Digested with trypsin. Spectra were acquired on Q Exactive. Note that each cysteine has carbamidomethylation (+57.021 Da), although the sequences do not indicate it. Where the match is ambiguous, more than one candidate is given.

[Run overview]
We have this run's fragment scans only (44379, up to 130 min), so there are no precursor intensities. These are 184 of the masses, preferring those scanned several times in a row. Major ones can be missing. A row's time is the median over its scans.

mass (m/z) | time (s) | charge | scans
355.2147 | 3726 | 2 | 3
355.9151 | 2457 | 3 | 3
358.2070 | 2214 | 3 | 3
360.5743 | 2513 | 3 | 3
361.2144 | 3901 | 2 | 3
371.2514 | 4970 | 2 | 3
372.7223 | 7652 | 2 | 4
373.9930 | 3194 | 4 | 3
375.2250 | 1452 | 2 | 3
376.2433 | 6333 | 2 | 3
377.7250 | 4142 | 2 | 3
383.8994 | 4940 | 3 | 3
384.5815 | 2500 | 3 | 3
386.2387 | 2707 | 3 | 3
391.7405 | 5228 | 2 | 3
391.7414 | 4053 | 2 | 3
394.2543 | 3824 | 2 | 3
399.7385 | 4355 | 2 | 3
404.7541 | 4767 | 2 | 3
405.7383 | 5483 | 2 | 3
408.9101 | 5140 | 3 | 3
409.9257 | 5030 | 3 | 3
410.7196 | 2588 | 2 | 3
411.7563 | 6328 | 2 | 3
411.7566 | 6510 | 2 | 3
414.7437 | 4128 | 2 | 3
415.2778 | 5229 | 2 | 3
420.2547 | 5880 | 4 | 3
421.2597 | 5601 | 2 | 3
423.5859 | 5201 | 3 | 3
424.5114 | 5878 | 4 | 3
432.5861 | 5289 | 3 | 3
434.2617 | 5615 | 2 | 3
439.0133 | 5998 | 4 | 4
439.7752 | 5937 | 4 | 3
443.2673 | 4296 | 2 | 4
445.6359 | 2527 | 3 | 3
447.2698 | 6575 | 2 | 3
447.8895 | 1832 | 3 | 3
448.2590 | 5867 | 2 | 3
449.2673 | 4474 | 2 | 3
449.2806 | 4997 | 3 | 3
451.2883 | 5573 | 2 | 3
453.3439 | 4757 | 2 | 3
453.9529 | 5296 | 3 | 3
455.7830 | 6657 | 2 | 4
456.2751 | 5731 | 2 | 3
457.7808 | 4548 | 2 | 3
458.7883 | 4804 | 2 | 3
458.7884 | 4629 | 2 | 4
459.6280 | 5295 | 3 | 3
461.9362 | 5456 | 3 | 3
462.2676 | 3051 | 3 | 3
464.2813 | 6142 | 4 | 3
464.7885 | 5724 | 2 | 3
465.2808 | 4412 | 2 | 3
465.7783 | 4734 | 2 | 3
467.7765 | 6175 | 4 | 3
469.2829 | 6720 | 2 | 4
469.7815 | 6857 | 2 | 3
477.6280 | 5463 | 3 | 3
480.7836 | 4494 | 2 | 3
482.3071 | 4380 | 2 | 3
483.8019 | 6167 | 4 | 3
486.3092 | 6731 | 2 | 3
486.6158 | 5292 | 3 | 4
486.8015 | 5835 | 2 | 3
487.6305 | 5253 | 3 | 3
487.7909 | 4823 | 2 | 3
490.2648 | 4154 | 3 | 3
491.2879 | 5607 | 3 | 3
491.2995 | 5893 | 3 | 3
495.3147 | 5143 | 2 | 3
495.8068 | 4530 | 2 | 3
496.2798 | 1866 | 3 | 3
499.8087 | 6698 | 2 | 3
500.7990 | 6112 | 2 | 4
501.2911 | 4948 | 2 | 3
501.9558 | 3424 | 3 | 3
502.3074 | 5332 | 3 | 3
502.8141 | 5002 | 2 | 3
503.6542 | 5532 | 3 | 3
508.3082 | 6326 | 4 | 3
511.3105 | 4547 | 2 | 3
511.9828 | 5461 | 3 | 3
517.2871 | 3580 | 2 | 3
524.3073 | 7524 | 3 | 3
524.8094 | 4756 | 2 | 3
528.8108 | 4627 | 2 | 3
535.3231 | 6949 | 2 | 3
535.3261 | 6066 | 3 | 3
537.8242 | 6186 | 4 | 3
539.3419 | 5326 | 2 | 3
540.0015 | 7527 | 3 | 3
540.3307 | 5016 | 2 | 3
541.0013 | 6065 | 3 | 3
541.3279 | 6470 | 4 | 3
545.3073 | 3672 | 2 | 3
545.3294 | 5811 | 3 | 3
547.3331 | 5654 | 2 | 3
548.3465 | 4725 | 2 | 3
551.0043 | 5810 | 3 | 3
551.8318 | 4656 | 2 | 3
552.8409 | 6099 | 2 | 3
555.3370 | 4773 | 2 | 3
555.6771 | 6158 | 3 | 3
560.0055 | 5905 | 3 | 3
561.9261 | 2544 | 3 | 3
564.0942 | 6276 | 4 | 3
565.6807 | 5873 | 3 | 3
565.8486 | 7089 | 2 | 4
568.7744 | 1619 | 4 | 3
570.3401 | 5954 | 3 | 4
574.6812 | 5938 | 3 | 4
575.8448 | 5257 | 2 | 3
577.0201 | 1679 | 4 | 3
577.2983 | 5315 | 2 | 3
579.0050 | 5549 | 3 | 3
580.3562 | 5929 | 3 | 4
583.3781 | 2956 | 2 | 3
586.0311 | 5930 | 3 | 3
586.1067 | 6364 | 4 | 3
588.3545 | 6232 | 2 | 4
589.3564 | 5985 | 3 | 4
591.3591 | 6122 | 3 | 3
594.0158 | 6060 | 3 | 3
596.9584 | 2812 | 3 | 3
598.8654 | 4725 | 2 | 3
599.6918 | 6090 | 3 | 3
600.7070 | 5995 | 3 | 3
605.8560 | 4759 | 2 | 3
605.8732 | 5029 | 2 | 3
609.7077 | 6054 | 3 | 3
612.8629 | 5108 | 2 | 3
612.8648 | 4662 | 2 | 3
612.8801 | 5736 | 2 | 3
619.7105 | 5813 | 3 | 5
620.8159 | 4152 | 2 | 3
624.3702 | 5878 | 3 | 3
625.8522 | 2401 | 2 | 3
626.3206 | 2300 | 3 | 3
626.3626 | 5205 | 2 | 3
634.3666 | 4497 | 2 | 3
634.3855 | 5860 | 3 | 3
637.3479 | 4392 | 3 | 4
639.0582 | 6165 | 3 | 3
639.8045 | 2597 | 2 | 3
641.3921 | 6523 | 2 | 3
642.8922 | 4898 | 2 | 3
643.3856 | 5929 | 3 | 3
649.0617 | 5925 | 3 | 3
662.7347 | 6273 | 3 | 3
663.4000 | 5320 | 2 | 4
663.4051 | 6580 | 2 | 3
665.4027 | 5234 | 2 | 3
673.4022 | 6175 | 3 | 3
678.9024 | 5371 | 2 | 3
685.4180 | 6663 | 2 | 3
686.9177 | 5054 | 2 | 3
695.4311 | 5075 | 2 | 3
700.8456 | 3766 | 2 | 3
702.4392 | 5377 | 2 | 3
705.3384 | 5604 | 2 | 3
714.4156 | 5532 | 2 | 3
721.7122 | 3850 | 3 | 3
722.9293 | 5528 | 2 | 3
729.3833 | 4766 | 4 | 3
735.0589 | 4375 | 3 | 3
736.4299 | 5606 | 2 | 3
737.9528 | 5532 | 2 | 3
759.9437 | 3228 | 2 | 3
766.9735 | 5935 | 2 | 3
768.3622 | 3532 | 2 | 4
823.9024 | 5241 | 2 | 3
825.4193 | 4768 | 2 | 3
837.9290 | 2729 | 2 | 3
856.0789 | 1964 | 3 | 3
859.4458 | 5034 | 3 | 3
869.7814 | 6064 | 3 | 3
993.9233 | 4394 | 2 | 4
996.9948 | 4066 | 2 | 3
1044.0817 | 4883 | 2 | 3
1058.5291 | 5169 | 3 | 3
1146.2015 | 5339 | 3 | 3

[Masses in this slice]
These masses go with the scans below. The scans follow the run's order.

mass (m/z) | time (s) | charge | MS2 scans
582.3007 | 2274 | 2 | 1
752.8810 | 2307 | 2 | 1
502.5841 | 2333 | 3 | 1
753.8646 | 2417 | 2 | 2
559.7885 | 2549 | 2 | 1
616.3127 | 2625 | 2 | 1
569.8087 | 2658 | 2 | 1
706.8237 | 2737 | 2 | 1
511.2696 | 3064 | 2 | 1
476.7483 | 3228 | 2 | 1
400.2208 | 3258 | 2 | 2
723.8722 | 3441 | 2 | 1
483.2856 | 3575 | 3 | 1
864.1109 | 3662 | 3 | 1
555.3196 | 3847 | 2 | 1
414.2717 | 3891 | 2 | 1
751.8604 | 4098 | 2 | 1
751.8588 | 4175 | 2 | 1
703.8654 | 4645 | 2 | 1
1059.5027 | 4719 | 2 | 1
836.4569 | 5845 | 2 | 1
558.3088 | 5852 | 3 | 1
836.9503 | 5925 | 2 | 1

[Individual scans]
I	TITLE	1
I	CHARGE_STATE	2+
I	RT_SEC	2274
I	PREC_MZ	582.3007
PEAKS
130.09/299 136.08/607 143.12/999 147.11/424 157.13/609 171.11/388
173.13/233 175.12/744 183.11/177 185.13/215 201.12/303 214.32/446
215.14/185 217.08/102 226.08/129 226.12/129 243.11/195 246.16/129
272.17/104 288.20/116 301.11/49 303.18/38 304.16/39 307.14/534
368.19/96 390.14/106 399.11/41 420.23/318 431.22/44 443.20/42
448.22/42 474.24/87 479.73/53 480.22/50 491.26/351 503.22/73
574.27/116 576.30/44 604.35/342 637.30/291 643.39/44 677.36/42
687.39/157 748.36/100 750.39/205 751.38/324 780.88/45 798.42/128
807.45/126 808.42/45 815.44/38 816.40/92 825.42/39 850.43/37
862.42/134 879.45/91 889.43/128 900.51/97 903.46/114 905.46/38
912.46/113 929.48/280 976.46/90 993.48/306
First choice: AVNQM(+15.99)LALCK
Confidence: 99%
Other candidates: none
Fragment annotation: 130.09 = y1-NH3, 143.12 = a2, 147.11 = y1, 171.11 = b2, 307.14 = y2, 390.14 = internal NQM(+15.99), 420.23 = y3, 474.24 = y4-NH3, 491.26 = y4, 503.22 = internal NQM(+15.99)L, 604.35 = y5, 687.39 = y6-CH4SO, 751.38 = y6, 815.44 = y7-CH4SO, 862.42 = y7-NH3, 879.45 = y7, 929.48 = y8-CH4SO, 976.46 = y8-NH3, 993.48 = y8

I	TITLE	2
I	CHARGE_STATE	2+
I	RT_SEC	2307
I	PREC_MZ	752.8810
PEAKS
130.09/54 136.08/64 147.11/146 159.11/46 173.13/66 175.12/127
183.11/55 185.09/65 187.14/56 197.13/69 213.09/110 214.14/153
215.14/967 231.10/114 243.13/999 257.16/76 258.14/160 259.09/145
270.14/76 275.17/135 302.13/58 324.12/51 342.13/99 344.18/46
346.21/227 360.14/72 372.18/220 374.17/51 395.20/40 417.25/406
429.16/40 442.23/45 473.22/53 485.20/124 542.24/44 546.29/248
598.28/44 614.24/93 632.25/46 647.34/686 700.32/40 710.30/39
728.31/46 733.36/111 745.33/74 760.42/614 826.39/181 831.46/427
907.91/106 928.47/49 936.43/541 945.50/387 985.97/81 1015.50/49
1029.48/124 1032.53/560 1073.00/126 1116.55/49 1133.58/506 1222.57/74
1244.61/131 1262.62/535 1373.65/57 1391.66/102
First choice: IEETSNALTEAAQK
Confidence: 99%
Other candidates: none
Fragment annotation: 130.09 = y1-NH3, 147.11 = y1, 213.09 = internal ET-H2O, 215.14 = a2, 231.10 = internal ET, 243.13 = b2, 257.16 = y2-H2O, 258.14 = y2-NH3, 259.09 = internal EE, 275.17 = y2, 302.13 = internal TEA, 342.13 = internal EET-H2O, 344.18 = a3, 346.21 = y3, 360.14 = internal EET, 372.18 = b3, 374.17 = internal TSNA, 417.25 = y4, 473.22 = b4, 542.24 = b5-H2O, 546.29 = y5, 647.34 = y6, 728.31 = b7-NH3, 745.33 = b7, 760.42 = y7, 831.46 = y8, 928.47 = y9-NH3, 945.50 = y9, 1015.50 = y10-NH3, 1032.53 = y10, 1116.55 = y11-NH3, 1133.58 = y11, 1244.61 = y12-H2O, 1262.62 = y12, 1373.65 = y13-H2O, 1391.66 = y13

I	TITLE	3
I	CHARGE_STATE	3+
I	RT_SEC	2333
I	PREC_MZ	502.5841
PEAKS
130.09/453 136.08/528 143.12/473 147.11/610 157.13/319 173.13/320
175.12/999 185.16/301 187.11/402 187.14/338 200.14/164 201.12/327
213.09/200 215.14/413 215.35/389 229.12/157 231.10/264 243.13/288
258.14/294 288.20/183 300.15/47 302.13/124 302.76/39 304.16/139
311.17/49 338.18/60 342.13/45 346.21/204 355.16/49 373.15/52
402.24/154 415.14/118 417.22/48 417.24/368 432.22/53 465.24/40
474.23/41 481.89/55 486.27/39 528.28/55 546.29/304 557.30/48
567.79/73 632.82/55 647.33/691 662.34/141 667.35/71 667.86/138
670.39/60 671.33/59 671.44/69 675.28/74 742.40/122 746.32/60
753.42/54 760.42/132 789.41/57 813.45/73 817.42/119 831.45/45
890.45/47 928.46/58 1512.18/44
Relative to scan 2, the neutral mass is about 0.98 Da heavier. The peaks in common include that scan's b2, y1, y3, y4, y5, y6, y7 and y8. Moved by the same mass: scan 2's b7 to 746.32.
First choice: IEETSN(+0.98)ALTEAAQK
Confidence: 90%
Other candidates: none
Fragment annotation: 130.09 = y1-NH3, 147.11 = y1, 215.14 = a2, 243.13 = b2, 258.14 = y2-NH3, 300.15 = internal N(+0.98)AL, 302.13 = internal TEA, 346.21 = y3, 417.24 = y4, 546.29 = y5, 647.33 = y6, 675.28 = b6, 742.40 = y7-H2O, 746.32 = b7, 760.42 = y7, 813.45 = y8-H2O, 831.45 = y8

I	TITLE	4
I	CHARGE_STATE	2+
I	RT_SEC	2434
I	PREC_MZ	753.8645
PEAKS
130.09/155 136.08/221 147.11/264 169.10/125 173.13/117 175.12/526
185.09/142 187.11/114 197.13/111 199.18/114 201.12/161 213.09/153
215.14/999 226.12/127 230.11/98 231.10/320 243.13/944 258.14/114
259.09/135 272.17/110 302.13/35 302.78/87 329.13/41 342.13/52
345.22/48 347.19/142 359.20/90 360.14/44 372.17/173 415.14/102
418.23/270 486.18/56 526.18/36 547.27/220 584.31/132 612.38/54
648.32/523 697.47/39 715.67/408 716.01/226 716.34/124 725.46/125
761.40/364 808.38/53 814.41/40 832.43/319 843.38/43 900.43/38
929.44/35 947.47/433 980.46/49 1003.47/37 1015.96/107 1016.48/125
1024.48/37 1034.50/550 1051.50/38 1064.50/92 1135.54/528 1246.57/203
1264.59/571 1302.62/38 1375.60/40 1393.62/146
Compared with scan 3, this peptide measures about 0.98 Da heavier. The peaks in common include that scan's b2 and y1. Shifted by that mass: scan 3's y3 to 347.19, y4 to 418.23, y5 to 547.27, y6 to 648.32, y7 to 761.40.
First choice: IEETSN(+0.98)ALTEAAQ(+0.98)K
Confidence: 99%
Other candidates: none
Fragment annotation: 130.09 = y1-NH3, 147.11 = y1, 213.09 = internal ET-H2O, 215.14 = a2, 231.10 = internal ET, 243.13 = b2, 258.14 = y2-H2O, 259.09 = internal EE, 302.13 = internal TEA, 342.13 = internal EET-H2O, 347.19 = y3, 360.14 = internal EET, 372.17 = b3, 418.23 = y4, 547.27 = y5, 648.32 = y6, 761.40 = y7, 832.43 = y8, 947.47 = y9, 1034.50 = y10, 1135.54 = y11, 1246.57 = y12-H2O, 1264.59 = y12, 1393.62 = y13

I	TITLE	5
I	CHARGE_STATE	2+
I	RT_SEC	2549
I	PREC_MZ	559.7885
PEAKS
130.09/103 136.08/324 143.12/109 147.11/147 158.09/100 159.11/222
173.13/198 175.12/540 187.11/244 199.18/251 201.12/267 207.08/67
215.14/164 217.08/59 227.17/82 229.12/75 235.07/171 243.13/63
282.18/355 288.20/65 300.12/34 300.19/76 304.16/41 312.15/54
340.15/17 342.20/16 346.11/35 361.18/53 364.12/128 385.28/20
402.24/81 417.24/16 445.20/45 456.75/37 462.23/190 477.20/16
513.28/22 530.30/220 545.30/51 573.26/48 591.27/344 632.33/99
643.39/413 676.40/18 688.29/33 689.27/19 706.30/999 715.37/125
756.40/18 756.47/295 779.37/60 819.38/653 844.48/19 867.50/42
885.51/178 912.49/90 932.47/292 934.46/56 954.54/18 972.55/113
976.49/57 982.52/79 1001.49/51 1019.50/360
First choice: VSLIDETGER
Confidence: 99%
Other candidates: none
Fragment annotation: 158.09 = y1-NH3, 159.11 = a2, 173.13 = internal SL-CO, 175.12 = y1, 187.11 = b2, 199.18 = internal LI-CO, 201.12 = internal SL, 227.17 = internal LI, 229.12 = internal ID, 282.18 = b3-H2O, 300.19 = b3, 304.16 = y2, 342.20 = internal LID, 361.18 = y3, 445.20 = y4-NH3, 462.23 = y4, 573.26 = y5-H2O, 591.27 = y5, 688.29 = y6-H2O, 689.27 = y6-NH3, 706.30 = y6, 819.38 = y7, 932.47 = y8, 1001.49 = y9-H2O, 1019.50 = y9

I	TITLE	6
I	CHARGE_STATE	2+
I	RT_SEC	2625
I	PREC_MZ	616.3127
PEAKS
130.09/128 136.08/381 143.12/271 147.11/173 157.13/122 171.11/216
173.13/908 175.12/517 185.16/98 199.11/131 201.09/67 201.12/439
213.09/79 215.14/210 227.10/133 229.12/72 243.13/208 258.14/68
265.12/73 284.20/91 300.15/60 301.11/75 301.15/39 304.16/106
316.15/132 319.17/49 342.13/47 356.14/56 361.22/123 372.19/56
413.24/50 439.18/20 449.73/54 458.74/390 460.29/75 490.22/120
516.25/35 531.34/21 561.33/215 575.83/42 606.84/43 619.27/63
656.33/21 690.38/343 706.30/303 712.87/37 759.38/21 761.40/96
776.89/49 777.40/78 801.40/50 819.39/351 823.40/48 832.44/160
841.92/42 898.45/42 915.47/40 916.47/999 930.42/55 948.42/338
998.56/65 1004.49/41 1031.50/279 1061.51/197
First choice: AVIELSQ(+0.98)GEER
Confidence: 99%
Other candidates: none
Fragment annotation: 143.12 = a2, 171.11 = b2, 175.12 = y1, 284.20 = b3, 304.16 = y2, 413.24 = b4, 490.22 = y4, 619.27 = y5, 706.30 = y6, 930.42 = y8-H2O, 948.42 = y8, 1061.51 = y9

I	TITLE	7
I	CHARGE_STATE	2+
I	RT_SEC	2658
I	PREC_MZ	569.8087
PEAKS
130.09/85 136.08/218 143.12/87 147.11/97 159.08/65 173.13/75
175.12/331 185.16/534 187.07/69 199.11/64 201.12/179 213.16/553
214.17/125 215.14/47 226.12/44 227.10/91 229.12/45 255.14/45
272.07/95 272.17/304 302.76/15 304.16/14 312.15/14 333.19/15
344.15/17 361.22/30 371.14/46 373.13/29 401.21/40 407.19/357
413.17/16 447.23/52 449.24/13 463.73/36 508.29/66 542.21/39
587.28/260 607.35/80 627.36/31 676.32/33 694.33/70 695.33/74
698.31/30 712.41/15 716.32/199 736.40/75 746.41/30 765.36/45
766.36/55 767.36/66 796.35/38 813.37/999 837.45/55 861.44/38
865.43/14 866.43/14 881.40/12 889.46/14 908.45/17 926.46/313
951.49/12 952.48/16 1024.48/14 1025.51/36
First choice: IVLPEGEEPR
Confidence: 99%
Other candidates: none
Fragment annotation: 159.08 = internal EG-CO, 175.12 = y1, 185.16 = a2, 187.07 = internal EG, 199.11 = internal PE-CO, 213.16 = b2, 227.10 = internal PE, 255.14 = y2-NH3, 272.17 = y2, 401.21 = y3, 407.19 = y7^2+, 413.17 = internal PEGE, 463.73 = y8^2+, 542.21 = internal PEGEE, 587.28 = y5, 698.31 = y6-H2O, 716.32 = y6, 796.35 = y7-NH3, 813.37 = y7, 908.45 = y8-H2O, 926.46 = y8, 1025.51 = y9

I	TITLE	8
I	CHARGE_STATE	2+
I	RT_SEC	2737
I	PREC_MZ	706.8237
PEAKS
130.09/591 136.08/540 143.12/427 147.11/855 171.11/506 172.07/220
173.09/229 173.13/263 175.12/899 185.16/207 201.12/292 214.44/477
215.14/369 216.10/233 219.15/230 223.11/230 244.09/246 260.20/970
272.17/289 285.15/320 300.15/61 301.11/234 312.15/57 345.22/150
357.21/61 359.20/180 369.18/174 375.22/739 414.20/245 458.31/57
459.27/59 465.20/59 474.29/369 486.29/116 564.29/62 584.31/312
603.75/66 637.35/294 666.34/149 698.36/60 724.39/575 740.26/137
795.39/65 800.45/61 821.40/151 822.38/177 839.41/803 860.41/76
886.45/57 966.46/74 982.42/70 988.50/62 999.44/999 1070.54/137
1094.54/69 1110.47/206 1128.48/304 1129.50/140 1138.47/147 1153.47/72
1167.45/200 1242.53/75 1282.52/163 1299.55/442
First choice: LGNECDSYVDLK
Confidence: 99%
Other candidates: none
Fragment annotation: 130.09 = y1-NH3, 136.08 = immonium Y, 143.12 = a2, 147.11 = y1, 171.11 = b2, 172.07 = internal GN, 216.10 = internal NE-CO, 244.09 = internal NE, 260.20 = y2, 285.15 = b3, 301.11 = internal GNE, 357.21 = y3-H2O, 375.22 = y3, 414.20 = b4, 465.20 = internal DSYV, 474.29 = y4, 637.35 = y5, 724.39 = y6, 821.40 = y7-H2O, 839.41 = y7, 982.42 = y8-NH3, 999.44 = y8, 1110.47 = y9-H2O, 1128.48 = y9, 1242.53 = y10, 1282.52 = y11-NH3, 1299.55 = y11

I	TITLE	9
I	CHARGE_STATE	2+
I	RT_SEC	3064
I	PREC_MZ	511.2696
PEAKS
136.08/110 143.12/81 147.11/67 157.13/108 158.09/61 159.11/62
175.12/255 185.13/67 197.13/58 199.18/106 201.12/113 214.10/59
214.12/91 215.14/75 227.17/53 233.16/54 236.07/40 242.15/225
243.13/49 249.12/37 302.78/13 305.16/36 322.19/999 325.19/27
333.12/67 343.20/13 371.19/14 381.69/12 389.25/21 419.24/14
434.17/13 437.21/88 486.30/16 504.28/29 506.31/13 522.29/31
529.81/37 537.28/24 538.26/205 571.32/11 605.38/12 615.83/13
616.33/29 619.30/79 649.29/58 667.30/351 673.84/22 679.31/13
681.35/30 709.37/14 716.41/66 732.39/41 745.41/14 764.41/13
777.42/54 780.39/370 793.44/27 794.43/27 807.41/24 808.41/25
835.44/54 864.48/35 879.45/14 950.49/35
First choice: AGIIETN(+0.98)FR
Confidence: 99%
Other candidates: none
Fragment annotation: 158.09 = y1-NH3, 175.12 = y1, 199.18 = internal II-CO, 215.14 = internal IE-CO, 227.17 = internal II, 242.15 = b3, 243.13 = internal IE, 305.16 = y2-NH3, 322.19 = y2, 381.69 = y6-H2O^2+, 437.21 = y3, 538.26 = y4, 649.29 = y5-H2O, 667.30 = y5, 780.39 = y6, 950.49 = y8

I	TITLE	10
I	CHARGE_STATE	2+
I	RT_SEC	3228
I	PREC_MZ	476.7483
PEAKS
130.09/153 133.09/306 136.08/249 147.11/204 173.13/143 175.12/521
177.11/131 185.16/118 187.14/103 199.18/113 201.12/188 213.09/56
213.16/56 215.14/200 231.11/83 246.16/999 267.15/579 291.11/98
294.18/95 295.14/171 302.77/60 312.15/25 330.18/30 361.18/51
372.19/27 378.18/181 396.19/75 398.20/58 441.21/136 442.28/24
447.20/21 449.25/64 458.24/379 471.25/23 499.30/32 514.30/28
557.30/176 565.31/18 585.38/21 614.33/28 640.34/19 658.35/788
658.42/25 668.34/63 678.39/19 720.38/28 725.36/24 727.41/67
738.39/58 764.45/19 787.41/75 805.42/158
First choice: FFTVPDAR
Confidence: 99%
Other candidates: none
Fragment annotation: 173.13 = internal TV-CO, 175.12 = y1, 201.12 = internal TV, 213.09 = internal PD, 246.16 = y2, 267.15 = a2, 295.14 = b2, 312.15 = internal VPD, 361.18 = y3, 378.18 = b3-H2O, 396.19 = b3, 441.21 = y4-NH3, 458.24 = y4, 557.30 = y5, 640.34 = y6-H2O, 658.35 = y6, 787.41 = y7-H2O, 805.42 = y7

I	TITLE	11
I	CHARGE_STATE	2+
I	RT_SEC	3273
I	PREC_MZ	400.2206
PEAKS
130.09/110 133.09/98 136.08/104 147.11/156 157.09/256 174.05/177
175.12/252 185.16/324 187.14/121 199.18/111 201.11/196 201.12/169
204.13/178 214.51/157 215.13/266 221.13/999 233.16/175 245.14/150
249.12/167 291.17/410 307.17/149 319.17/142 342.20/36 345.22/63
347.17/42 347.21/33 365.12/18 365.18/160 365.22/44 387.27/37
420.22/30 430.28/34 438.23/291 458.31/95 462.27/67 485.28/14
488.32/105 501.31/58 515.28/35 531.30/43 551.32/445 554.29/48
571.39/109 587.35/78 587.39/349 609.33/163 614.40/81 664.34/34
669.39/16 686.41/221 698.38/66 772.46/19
First choice: TFLFSGK
Confidence: 98%
Other candidates: none
Fragment annotation: 130.09 = y1-NH3, 147.11 = y1, 204.13 = y2, 221.13 = a2, 249.12 = b2, 291.17 = y3, 420.22 = y4-H2O, 438.23 = y4, 551.32 = y5, 698.38 = y6

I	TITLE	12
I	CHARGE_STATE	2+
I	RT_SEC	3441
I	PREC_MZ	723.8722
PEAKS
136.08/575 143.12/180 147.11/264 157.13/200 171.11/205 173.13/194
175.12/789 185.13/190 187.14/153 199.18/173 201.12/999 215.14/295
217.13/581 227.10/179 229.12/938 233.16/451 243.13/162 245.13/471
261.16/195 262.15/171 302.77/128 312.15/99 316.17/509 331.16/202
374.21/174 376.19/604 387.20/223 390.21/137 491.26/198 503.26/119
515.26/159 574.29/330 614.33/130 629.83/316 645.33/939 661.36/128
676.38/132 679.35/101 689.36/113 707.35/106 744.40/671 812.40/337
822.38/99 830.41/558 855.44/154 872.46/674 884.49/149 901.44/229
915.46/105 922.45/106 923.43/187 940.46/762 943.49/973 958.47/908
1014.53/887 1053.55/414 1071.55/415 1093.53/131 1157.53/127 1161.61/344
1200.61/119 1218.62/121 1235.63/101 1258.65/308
First choice: STPFAAQVAAEAAGR
Confidence: 99%
Other candidates: none
Fragment annotation: 175.12 = y1, 316.17 = internal PFA, 374.21 = y4, 387.20 = internal PFAA, 503.26 = y5, 515.26 = internal PFAAQ, 574.29 = y6, 614.33 = internal PFAAQV, 629.83 = y13^2+, 645.33 = y7, 744.40 = y8, 855.44 = b9-H2O, 872.46 = y9, 943.49 = y10, 1014.53 = y11, 1161.61 = y12, 1258.65 = y13

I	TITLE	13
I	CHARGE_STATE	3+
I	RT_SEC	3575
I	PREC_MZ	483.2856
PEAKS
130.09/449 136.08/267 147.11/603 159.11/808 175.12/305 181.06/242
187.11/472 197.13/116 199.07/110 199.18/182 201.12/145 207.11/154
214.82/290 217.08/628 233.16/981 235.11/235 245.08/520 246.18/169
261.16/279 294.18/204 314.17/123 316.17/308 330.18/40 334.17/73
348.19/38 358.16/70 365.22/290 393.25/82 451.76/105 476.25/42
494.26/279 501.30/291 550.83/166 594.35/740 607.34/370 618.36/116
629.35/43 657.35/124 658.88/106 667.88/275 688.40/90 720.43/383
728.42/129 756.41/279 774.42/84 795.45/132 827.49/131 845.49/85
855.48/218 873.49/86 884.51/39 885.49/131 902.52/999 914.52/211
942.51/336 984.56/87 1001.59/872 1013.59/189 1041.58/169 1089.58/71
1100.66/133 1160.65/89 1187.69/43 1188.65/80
First choice: IFSVVGARPQFVK
Confidence: 99%
Other candidates: none
Fragment annotation: 130.09 = y1-NH3, 147.11 = y1, 159.11 = internal SV-CO, 187.11 = internal SV, 197.13 = y3^2+, 207.11 = internal FS-CO, 233.16 = a2, 235.11 = internal FS, 246.18 = y2, 261.16 = b2, 316.17 = internal FSV-H2O, 330.18 = b3-H2O, 334.17 = internal FSV, 348.19 = b3, 393.25 = y3, 451.76 = y8^2+, 501.30 = y9^2+, 550.83 = y10^2+, 594.35 = y11^2+, 618.36 = y5, 658.88 = y12-H2O^2+, 667.88 = y12^2+, 845.49 = y7, 885.49 = y8-NH3, 902.52 = y8, 984.56 = y9-NH3, 1001.59 = y9, 1100.66 = y10, 1187.69 = y11

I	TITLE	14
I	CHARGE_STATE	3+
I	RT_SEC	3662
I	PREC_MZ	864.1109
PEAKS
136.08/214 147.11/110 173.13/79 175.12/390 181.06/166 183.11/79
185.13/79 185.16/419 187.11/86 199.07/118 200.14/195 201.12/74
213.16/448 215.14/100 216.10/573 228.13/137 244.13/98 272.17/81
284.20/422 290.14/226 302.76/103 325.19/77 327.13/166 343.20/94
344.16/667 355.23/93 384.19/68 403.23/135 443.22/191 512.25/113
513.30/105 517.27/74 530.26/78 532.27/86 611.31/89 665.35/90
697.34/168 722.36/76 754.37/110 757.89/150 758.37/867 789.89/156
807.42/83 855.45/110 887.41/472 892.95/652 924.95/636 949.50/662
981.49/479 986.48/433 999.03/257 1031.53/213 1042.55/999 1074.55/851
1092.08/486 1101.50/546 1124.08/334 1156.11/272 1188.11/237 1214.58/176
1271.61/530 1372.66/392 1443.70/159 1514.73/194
First choice: SQQVSVLGNVANPGRYPLETTGM(+15.99)R
Confidence: 90%
Other candidates: none
Fragment annotation: 136.08 = immonium Y, 175.12 = y1, 199.07 = b2-NH3, 216.10 = b2, 327.13 = b3-NH3, 344.16 = b3, 443.22 = b4, 512.25 = b5-H2O, 517.27 = y5-CH4SO, 530.26 = b5, 611.31 = b6-H2O, 665.35 = y12-CH4SO^2+, 697.34 = y12^2+, 754.37 = y13^2+, 757.89 = y14-CH4SO^2+, 789.89 = y14^2+, 892.95 = y17-CH4SO^2+, 924.95 = y17^2+, 949.50 = y18-CH4SO^2+, 981.49 = y18^2+, 1042.55 = y20-CH4SO^2+, 1074.55 = y20^2+, 1092.08 = y21-CH4SO^2+, 1124.08 = y21^2+, 1156.11 = y22-CH4SO^2+, 1188.11 = y22^2+

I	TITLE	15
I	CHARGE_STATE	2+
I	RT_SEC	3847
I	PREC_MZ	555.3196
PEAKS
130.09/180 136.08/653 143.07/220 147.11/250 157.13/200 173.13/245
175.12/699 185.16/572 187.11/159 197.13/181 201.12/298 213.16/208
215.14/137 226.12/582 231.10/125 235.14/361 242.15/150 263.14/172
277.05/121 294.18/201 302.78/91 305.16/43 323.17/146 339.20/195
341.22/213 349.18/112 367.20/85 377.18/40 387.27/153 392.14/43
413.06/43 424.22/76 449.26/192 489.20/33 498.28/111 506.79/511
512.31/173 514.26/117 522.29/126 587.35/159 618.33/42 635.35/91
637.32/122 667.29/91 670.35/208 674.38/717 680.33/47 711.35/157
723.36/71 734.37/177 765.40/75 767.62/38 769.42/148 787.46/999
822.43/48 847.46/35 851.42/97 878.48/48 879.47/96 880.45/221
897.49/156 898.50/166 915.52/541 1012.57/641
First choice: PPQISAEVLR
Confidence: 99%
Other candidates: none
Fragment annotation: 173.13 = internal IS-CO, 175.12 = y1, 185.16 = internal VL-CO, 201.12 = internal IS, 213.16 = internal VL, 226.12 = internal PQ, 242.15 = internal QI, 294.18 = y5^2+, 305.16 = b3-H2O, 323.17 = b3, 339.20 = internal PQI, 387.27 = y3, 449.26 = y8-H2O^2+, 498.28 = y9-NH3^2+, 506.79 = y9^2+, 587.35 = y5, 674.38 = y6, 723.36 = b7, 787.46 = y7, 822.43 = b8, 898.50 = y8-NH3, 915.52 = y8, 1012.57 = y9

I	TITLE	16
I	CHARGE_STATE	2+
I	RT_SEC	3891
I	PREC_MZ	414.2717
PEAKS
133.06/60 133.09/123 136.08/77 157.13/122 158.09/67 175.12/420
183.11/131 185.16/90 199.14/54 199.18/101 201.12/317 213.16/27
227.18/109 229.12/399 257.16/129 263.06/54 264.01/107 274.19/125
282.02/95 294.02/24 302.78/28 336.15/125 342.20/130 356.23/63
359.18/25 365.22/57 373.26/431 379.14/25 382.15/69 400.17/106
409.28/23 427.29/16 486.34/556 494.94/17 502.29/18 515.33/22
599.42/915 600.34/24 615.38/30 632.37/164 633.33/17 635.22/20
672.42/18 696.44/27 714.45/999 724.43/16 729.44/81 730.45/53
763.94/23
First choice: IDLLVVR
Confidence: 98%
Other candidates: none
Fragment annotation: 158.09 = y1-NH3, 175.12 = y1, 185.16 = internal LV-CO, 199.14 = internal VV, 199.18 = internal LL-CO, 201.12 = a2, 213.16 = internal LV, 227.18 = internal LL, 229.12 = b2, 257.16 = y2-NH3, 274.19 = y2, 342.20 = b3, 356.23 = y3-NH3, 373.26 = y3, 486.34 = y4, 599.42 = y5, 696.44 = y6-H2O, 714.45 = y6

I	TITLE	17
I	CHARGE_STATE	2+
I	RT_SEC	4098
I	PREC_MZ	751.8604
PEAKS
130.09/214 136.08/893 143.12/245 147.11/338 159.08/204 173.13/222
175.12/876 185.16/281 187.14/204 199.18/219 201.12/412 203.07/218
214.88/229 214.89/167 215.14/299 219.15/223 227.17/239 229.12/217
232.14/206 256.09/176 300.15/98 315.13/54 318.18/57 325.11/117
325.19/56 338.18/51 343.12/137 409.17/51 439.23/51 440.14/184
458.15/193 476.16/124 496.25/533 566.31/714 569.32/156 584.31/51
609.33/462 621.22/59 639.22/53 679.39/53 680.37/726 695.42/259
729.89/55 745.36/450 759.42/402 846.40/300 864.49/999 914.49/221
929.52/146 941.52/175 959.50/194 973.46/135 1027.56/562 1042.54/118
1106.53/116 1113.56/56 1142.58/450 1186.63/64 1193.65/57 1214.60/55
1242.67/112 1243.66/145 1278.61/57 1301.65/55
First choice: SDGTDYLAALGTYR
Confidence: 99%
Other candidates: none
Fragment annotation: 136.08 = immonium Y, 159.08 = internal GT, 175.12 = y1, 203.07 = b2, 338.18 = y2, 343.12 = b4-H2O, 439.23 = y3, 458.15 = b5-H2O, 476.16 = b5, 496.25 = y4, 609.33 = y5, 621.22 = b6-H2O, 639.22 = b6, 680.37 = y6, 864.49 = y8, 1027.56 = y9, 1142.58 = y10

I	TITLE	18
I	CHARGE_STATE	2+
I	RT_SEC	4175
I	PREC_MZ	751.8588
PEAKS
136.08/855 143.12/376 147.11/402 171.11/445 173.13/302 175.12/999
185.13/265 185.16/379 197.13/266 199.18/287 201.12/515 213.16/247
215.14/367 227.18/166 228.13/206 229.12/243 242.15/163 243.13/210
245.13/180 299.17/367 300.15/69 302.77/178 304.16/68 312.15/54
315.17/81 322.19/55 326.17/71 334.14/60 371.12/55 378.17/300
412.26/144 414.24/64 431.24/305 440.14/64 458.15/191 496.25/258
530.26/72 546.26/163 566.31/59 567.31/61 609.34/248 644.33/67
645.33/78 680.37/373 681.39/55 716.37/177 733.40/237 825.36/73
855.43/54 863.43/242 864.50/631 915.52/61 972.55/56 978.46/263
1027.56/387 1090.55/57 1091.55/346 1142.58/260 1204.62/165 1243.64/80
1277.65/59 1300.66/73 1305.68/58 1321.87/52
The same precursor as scan 17. Shared peaks include scan 17's y1, y4, y5, y6, y8, y9 and y10.
First choice: SDGTDYLAALGTYR
Confidence: 99%
Other candidates: none
Fragment annotation: 136.08 = immonium Y, 175.12 = y1, 242.15 = internal ALG, 458.15 = b5-H2O, 496.25 = y4, 609.34 = y5, 680.37 = y6, 733.40 = y7-H2O, 864.50 = y8, 1027.56 = y9, 1142.58 = y10, 1243.64 = y11, 1300.66 = y12

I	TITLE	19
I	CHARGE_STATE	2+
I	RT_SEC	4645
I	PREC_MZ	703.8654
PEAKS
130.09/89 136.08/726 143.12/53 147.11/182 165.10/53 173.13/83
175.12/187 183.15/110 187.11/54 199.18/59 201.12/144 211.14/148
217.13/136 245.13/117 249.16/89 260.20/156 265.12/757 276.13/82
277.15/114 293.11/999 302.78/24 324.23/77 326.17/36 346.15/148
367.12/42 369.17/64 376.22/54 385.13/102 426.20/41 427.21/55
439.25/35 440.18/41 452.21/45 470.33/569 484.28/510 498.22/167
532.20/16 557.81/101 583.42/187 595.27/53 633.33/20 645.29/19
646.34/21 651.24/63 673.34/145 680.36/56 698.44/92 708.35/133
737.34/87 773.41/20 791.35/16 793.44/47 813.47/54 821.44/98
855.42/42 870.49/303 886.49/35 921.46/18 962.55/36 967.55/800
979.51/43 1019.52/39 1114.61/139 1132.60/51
First choice: YEFPGDDLPIIK
Confidence: 99%
Other candidates: none
Fragment annotation: 130.09 = y1-NH3, 136.08 = immonium Y, 147.11 = y1, 183.15 = internal LP-CO, 211.14 = internal LP, 217.13 = internal FP-CO, 245.13 = internal FP, 260.20 = y2, 265.12 = a2, 293.11 = b2, 324.23 = internal LPI, 326.17 = internal DLP, 385.13 = internal PGDD, 439.25 = internal DLPI, 440.18 = b3, 470.33 = y4, 484.28 = y9^2+, 498.22 = internal PGDDL, 557.81 = y10^2+, 583.42 = y5, 595.27 = internal PGDDLP, 698.44 = y6, 813.47 = y7, 870.49 = y8, 967.55 = y9, 1114.61 = y10

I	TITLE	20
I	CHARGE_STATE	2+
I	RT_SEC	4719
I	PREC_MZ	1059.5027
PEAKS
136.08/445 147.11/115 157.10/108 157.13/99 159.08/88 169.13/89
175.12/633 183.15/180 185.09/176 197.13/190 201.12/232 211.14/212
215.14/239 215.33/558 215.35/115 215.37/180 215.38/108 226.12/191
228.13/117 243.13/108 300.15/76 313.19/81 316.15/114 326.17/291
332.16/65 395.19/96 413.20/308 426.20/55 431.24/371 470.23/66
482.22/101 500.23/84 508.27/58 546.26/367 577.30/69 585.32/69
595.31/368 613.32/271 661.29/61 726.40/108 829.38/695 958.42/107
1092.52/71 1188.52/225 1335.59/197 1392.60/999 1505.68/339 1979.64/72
First choice: SPLDSLIGFETEPAN(+0.98)DQQR
Confidence: 99%
Other candidates: none
Fragment annotation: 157.10 = a2, 175.12 = y1, 183.15 = internal PL-CO, 185.09 = b2, 201.12 = internal SL, 211.14 = internal PL, 316.15 = internal LDS, 326.17 = internal PLD, 395.19 = b4-H2O, 413.20 = b4, 431.24 = y3, 482.22 = b5-H2O, 500.23 = b5, 546.26 = y4, 585.32 = a6, 595.31 = b6-H2O, 613.32 = b6, 661.29 = y5, 726.40 = b7, 829.38 = y7, 958.42 = y8, 1188.52 = y10, 1335.59 = y11, 1392.60 = y12, 1505.68 = y13

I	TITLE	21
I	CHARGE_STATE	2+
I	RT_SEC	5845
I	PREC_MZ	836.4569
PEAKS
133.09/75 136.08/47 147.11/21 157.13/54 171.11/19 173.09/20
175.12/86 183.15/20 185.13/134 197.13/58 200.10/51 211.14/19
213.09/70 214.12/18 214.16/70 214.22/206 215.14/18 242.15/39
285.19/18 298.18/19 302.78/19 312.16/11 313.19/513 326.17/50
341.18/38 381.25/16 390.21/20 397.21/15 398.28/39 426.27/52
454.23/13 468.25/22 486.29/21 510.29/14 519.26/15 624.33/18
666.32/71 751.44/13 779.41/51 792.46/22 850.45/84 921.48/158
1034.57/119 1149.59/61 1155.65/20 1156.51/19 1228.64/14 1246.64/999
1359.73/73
First choice: LAQLPDIAALFEQSR
Confidence: 99%
Other candidates: none
Fragment annotation: 157.13 = a2, 175.12 = y1, 183.15 = internal LP-CO, 185.13 = b2, 200.10 = internal AQ, 211.14 = internal LP, 213.09 = internal PD, 214.16 = internal QL-CO, 242.15 = internal QL, 285.19 = a3, 313.19 = b3, 326.17 = internal LPD, 390.21 = y3, 397.21 = internal PDIA, 398.28 = a4, 426.27 = b4, 454.23 = internal QLPD, 468.25 = internal PDIAA, 519.26 = y4, 666.32 = y5, 751.44 = b7, 779.41 = y6, 850.45 = y7, 921.48 = y8, 1034.57 = y9, 1149.59 = y10, 1228.64 = y11-H2O, 1246.64 = y11, 1359.73 = y12

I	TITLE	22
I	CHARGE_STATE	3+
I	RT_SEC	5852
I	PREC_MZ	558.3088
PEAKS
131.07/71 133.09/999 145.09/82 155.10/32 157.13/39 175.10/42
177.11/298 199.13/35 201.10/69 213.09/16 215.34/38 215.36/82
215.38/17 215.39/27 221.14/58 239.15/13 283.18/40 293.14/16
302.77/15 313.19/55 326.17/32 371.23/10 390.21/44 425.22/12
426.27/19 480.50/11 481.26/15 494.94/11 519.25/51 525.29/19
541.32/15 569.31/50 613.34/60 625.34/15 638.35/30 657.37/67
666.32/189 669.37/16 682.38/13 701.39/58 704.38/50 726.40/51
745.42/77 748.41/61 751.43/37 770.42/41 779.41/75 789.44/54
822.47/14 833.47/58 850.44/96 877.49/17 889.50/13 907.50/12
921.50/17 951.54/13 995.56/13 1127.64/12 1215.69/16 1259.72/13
First choice: LAQLPDIAALFEQSR via the M+1 peak
Confidence: 99%
Other candidates: none
Fragment annotation: 157.13 = a2, 313.19 = b3, 390.21 = y3, 426.27 = b4, 519.25 = y4, 638.35 = b6, 666.32 = y5, 751.43 = b7, 779.41 = y6, 822.47 = b8, 850.44 = y7

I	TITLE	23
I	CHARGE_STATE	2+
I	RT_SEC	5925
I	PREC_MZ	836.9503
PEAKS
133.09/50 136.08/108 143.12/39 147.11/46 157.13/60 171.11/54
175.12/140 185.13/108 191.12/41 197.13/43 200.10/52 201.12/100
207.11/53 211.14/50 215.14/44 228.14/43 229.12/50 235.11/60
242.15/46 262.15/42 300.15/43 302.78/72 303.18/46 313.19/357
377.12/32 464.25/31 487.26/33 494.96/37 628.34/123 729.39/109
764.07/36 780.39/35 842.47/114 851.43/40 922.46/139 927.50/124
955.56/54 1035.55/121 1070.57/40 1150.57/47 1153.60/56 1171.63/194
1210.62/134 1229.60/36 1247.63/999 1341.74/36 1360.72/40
Compared with scan 21, this peptide measures about 0.99 Da heavier. The peaks in common include scan 21's b2, b3 and y1. Shifted by that mass: scan 21's y6 to 780.39, y7 to 851.43, y8 to 922.46, y9 to 1035.55, y10 to 1150.57.
First choice: LAQLPDIAALFEQ(+0.98)SR
Confidence: 95%
Other candidates: none
Fragment annotation: 157.13 = a2, 175.12 = y1, 185.13 = b2, 200.10 = internal AQ, 201.12 = internal DI-CO, 211.14 = internal LP, 229.12 = internal DI, 242.15 = internal QL, 262.15 = y2, 300.15 = internal DIA, 313.19 = b3, 780.39 = y6, 851.43 = y7, 922.46 = y8, 1035.55 = y9, 1150.57 = y10, 1247.63 = y11, 1360.72 = y12

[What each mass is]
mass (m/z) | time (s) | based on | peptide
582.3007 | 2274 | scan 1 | AVNQM(+15.99)LALCK
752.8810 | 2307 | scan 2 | IEETSNALTEAAQK
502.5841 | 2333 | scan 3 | IEETSN(+0.98)ALTEAAQK
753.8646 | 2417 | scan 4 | IEETSN(+0.98)ALTEAAQ(+0.98)K
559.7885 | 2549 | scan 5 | VSLIDETGER
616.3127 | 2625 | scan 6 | AVIELSQ(+0.98)GEER
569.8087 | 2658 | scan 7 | IVLPEGEEPR
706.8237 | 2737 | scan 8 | LGNECDSYVDLK
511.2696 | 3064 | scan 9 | AGIIETN(+0.98)FR
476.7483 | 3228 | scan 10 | FFTVPDAR
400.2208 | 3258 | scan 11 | TFLFSGK
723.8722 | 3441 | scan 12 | STPFAAQVAAEAAGR
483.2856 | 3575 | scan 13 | IFSVVGARPQFVK
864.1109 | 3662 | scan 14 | SQQVSVLGNVANPGRYPLETTGM(+15.99)R
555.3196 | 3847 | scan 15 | PPQISAEVLR
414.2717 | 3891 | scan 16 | IDLLVVR
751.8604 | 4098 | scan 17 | SDGTDYLAALGTYR
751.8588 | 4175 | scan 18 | SDGTDYLAALGTYR
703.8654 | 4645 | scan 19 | YEFPGDDLPIIK
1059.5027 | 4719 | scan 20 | SPLDSLIGFETEPAN(+0.98)DQQR
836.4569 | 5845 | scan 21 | LAQLPDIAALFEQSR
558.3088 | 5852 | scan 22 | LAQLPDIAALFEQSR via the M+1 peak
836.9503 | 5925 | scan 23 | LAQLPDIAALFEQ(+0.98)SR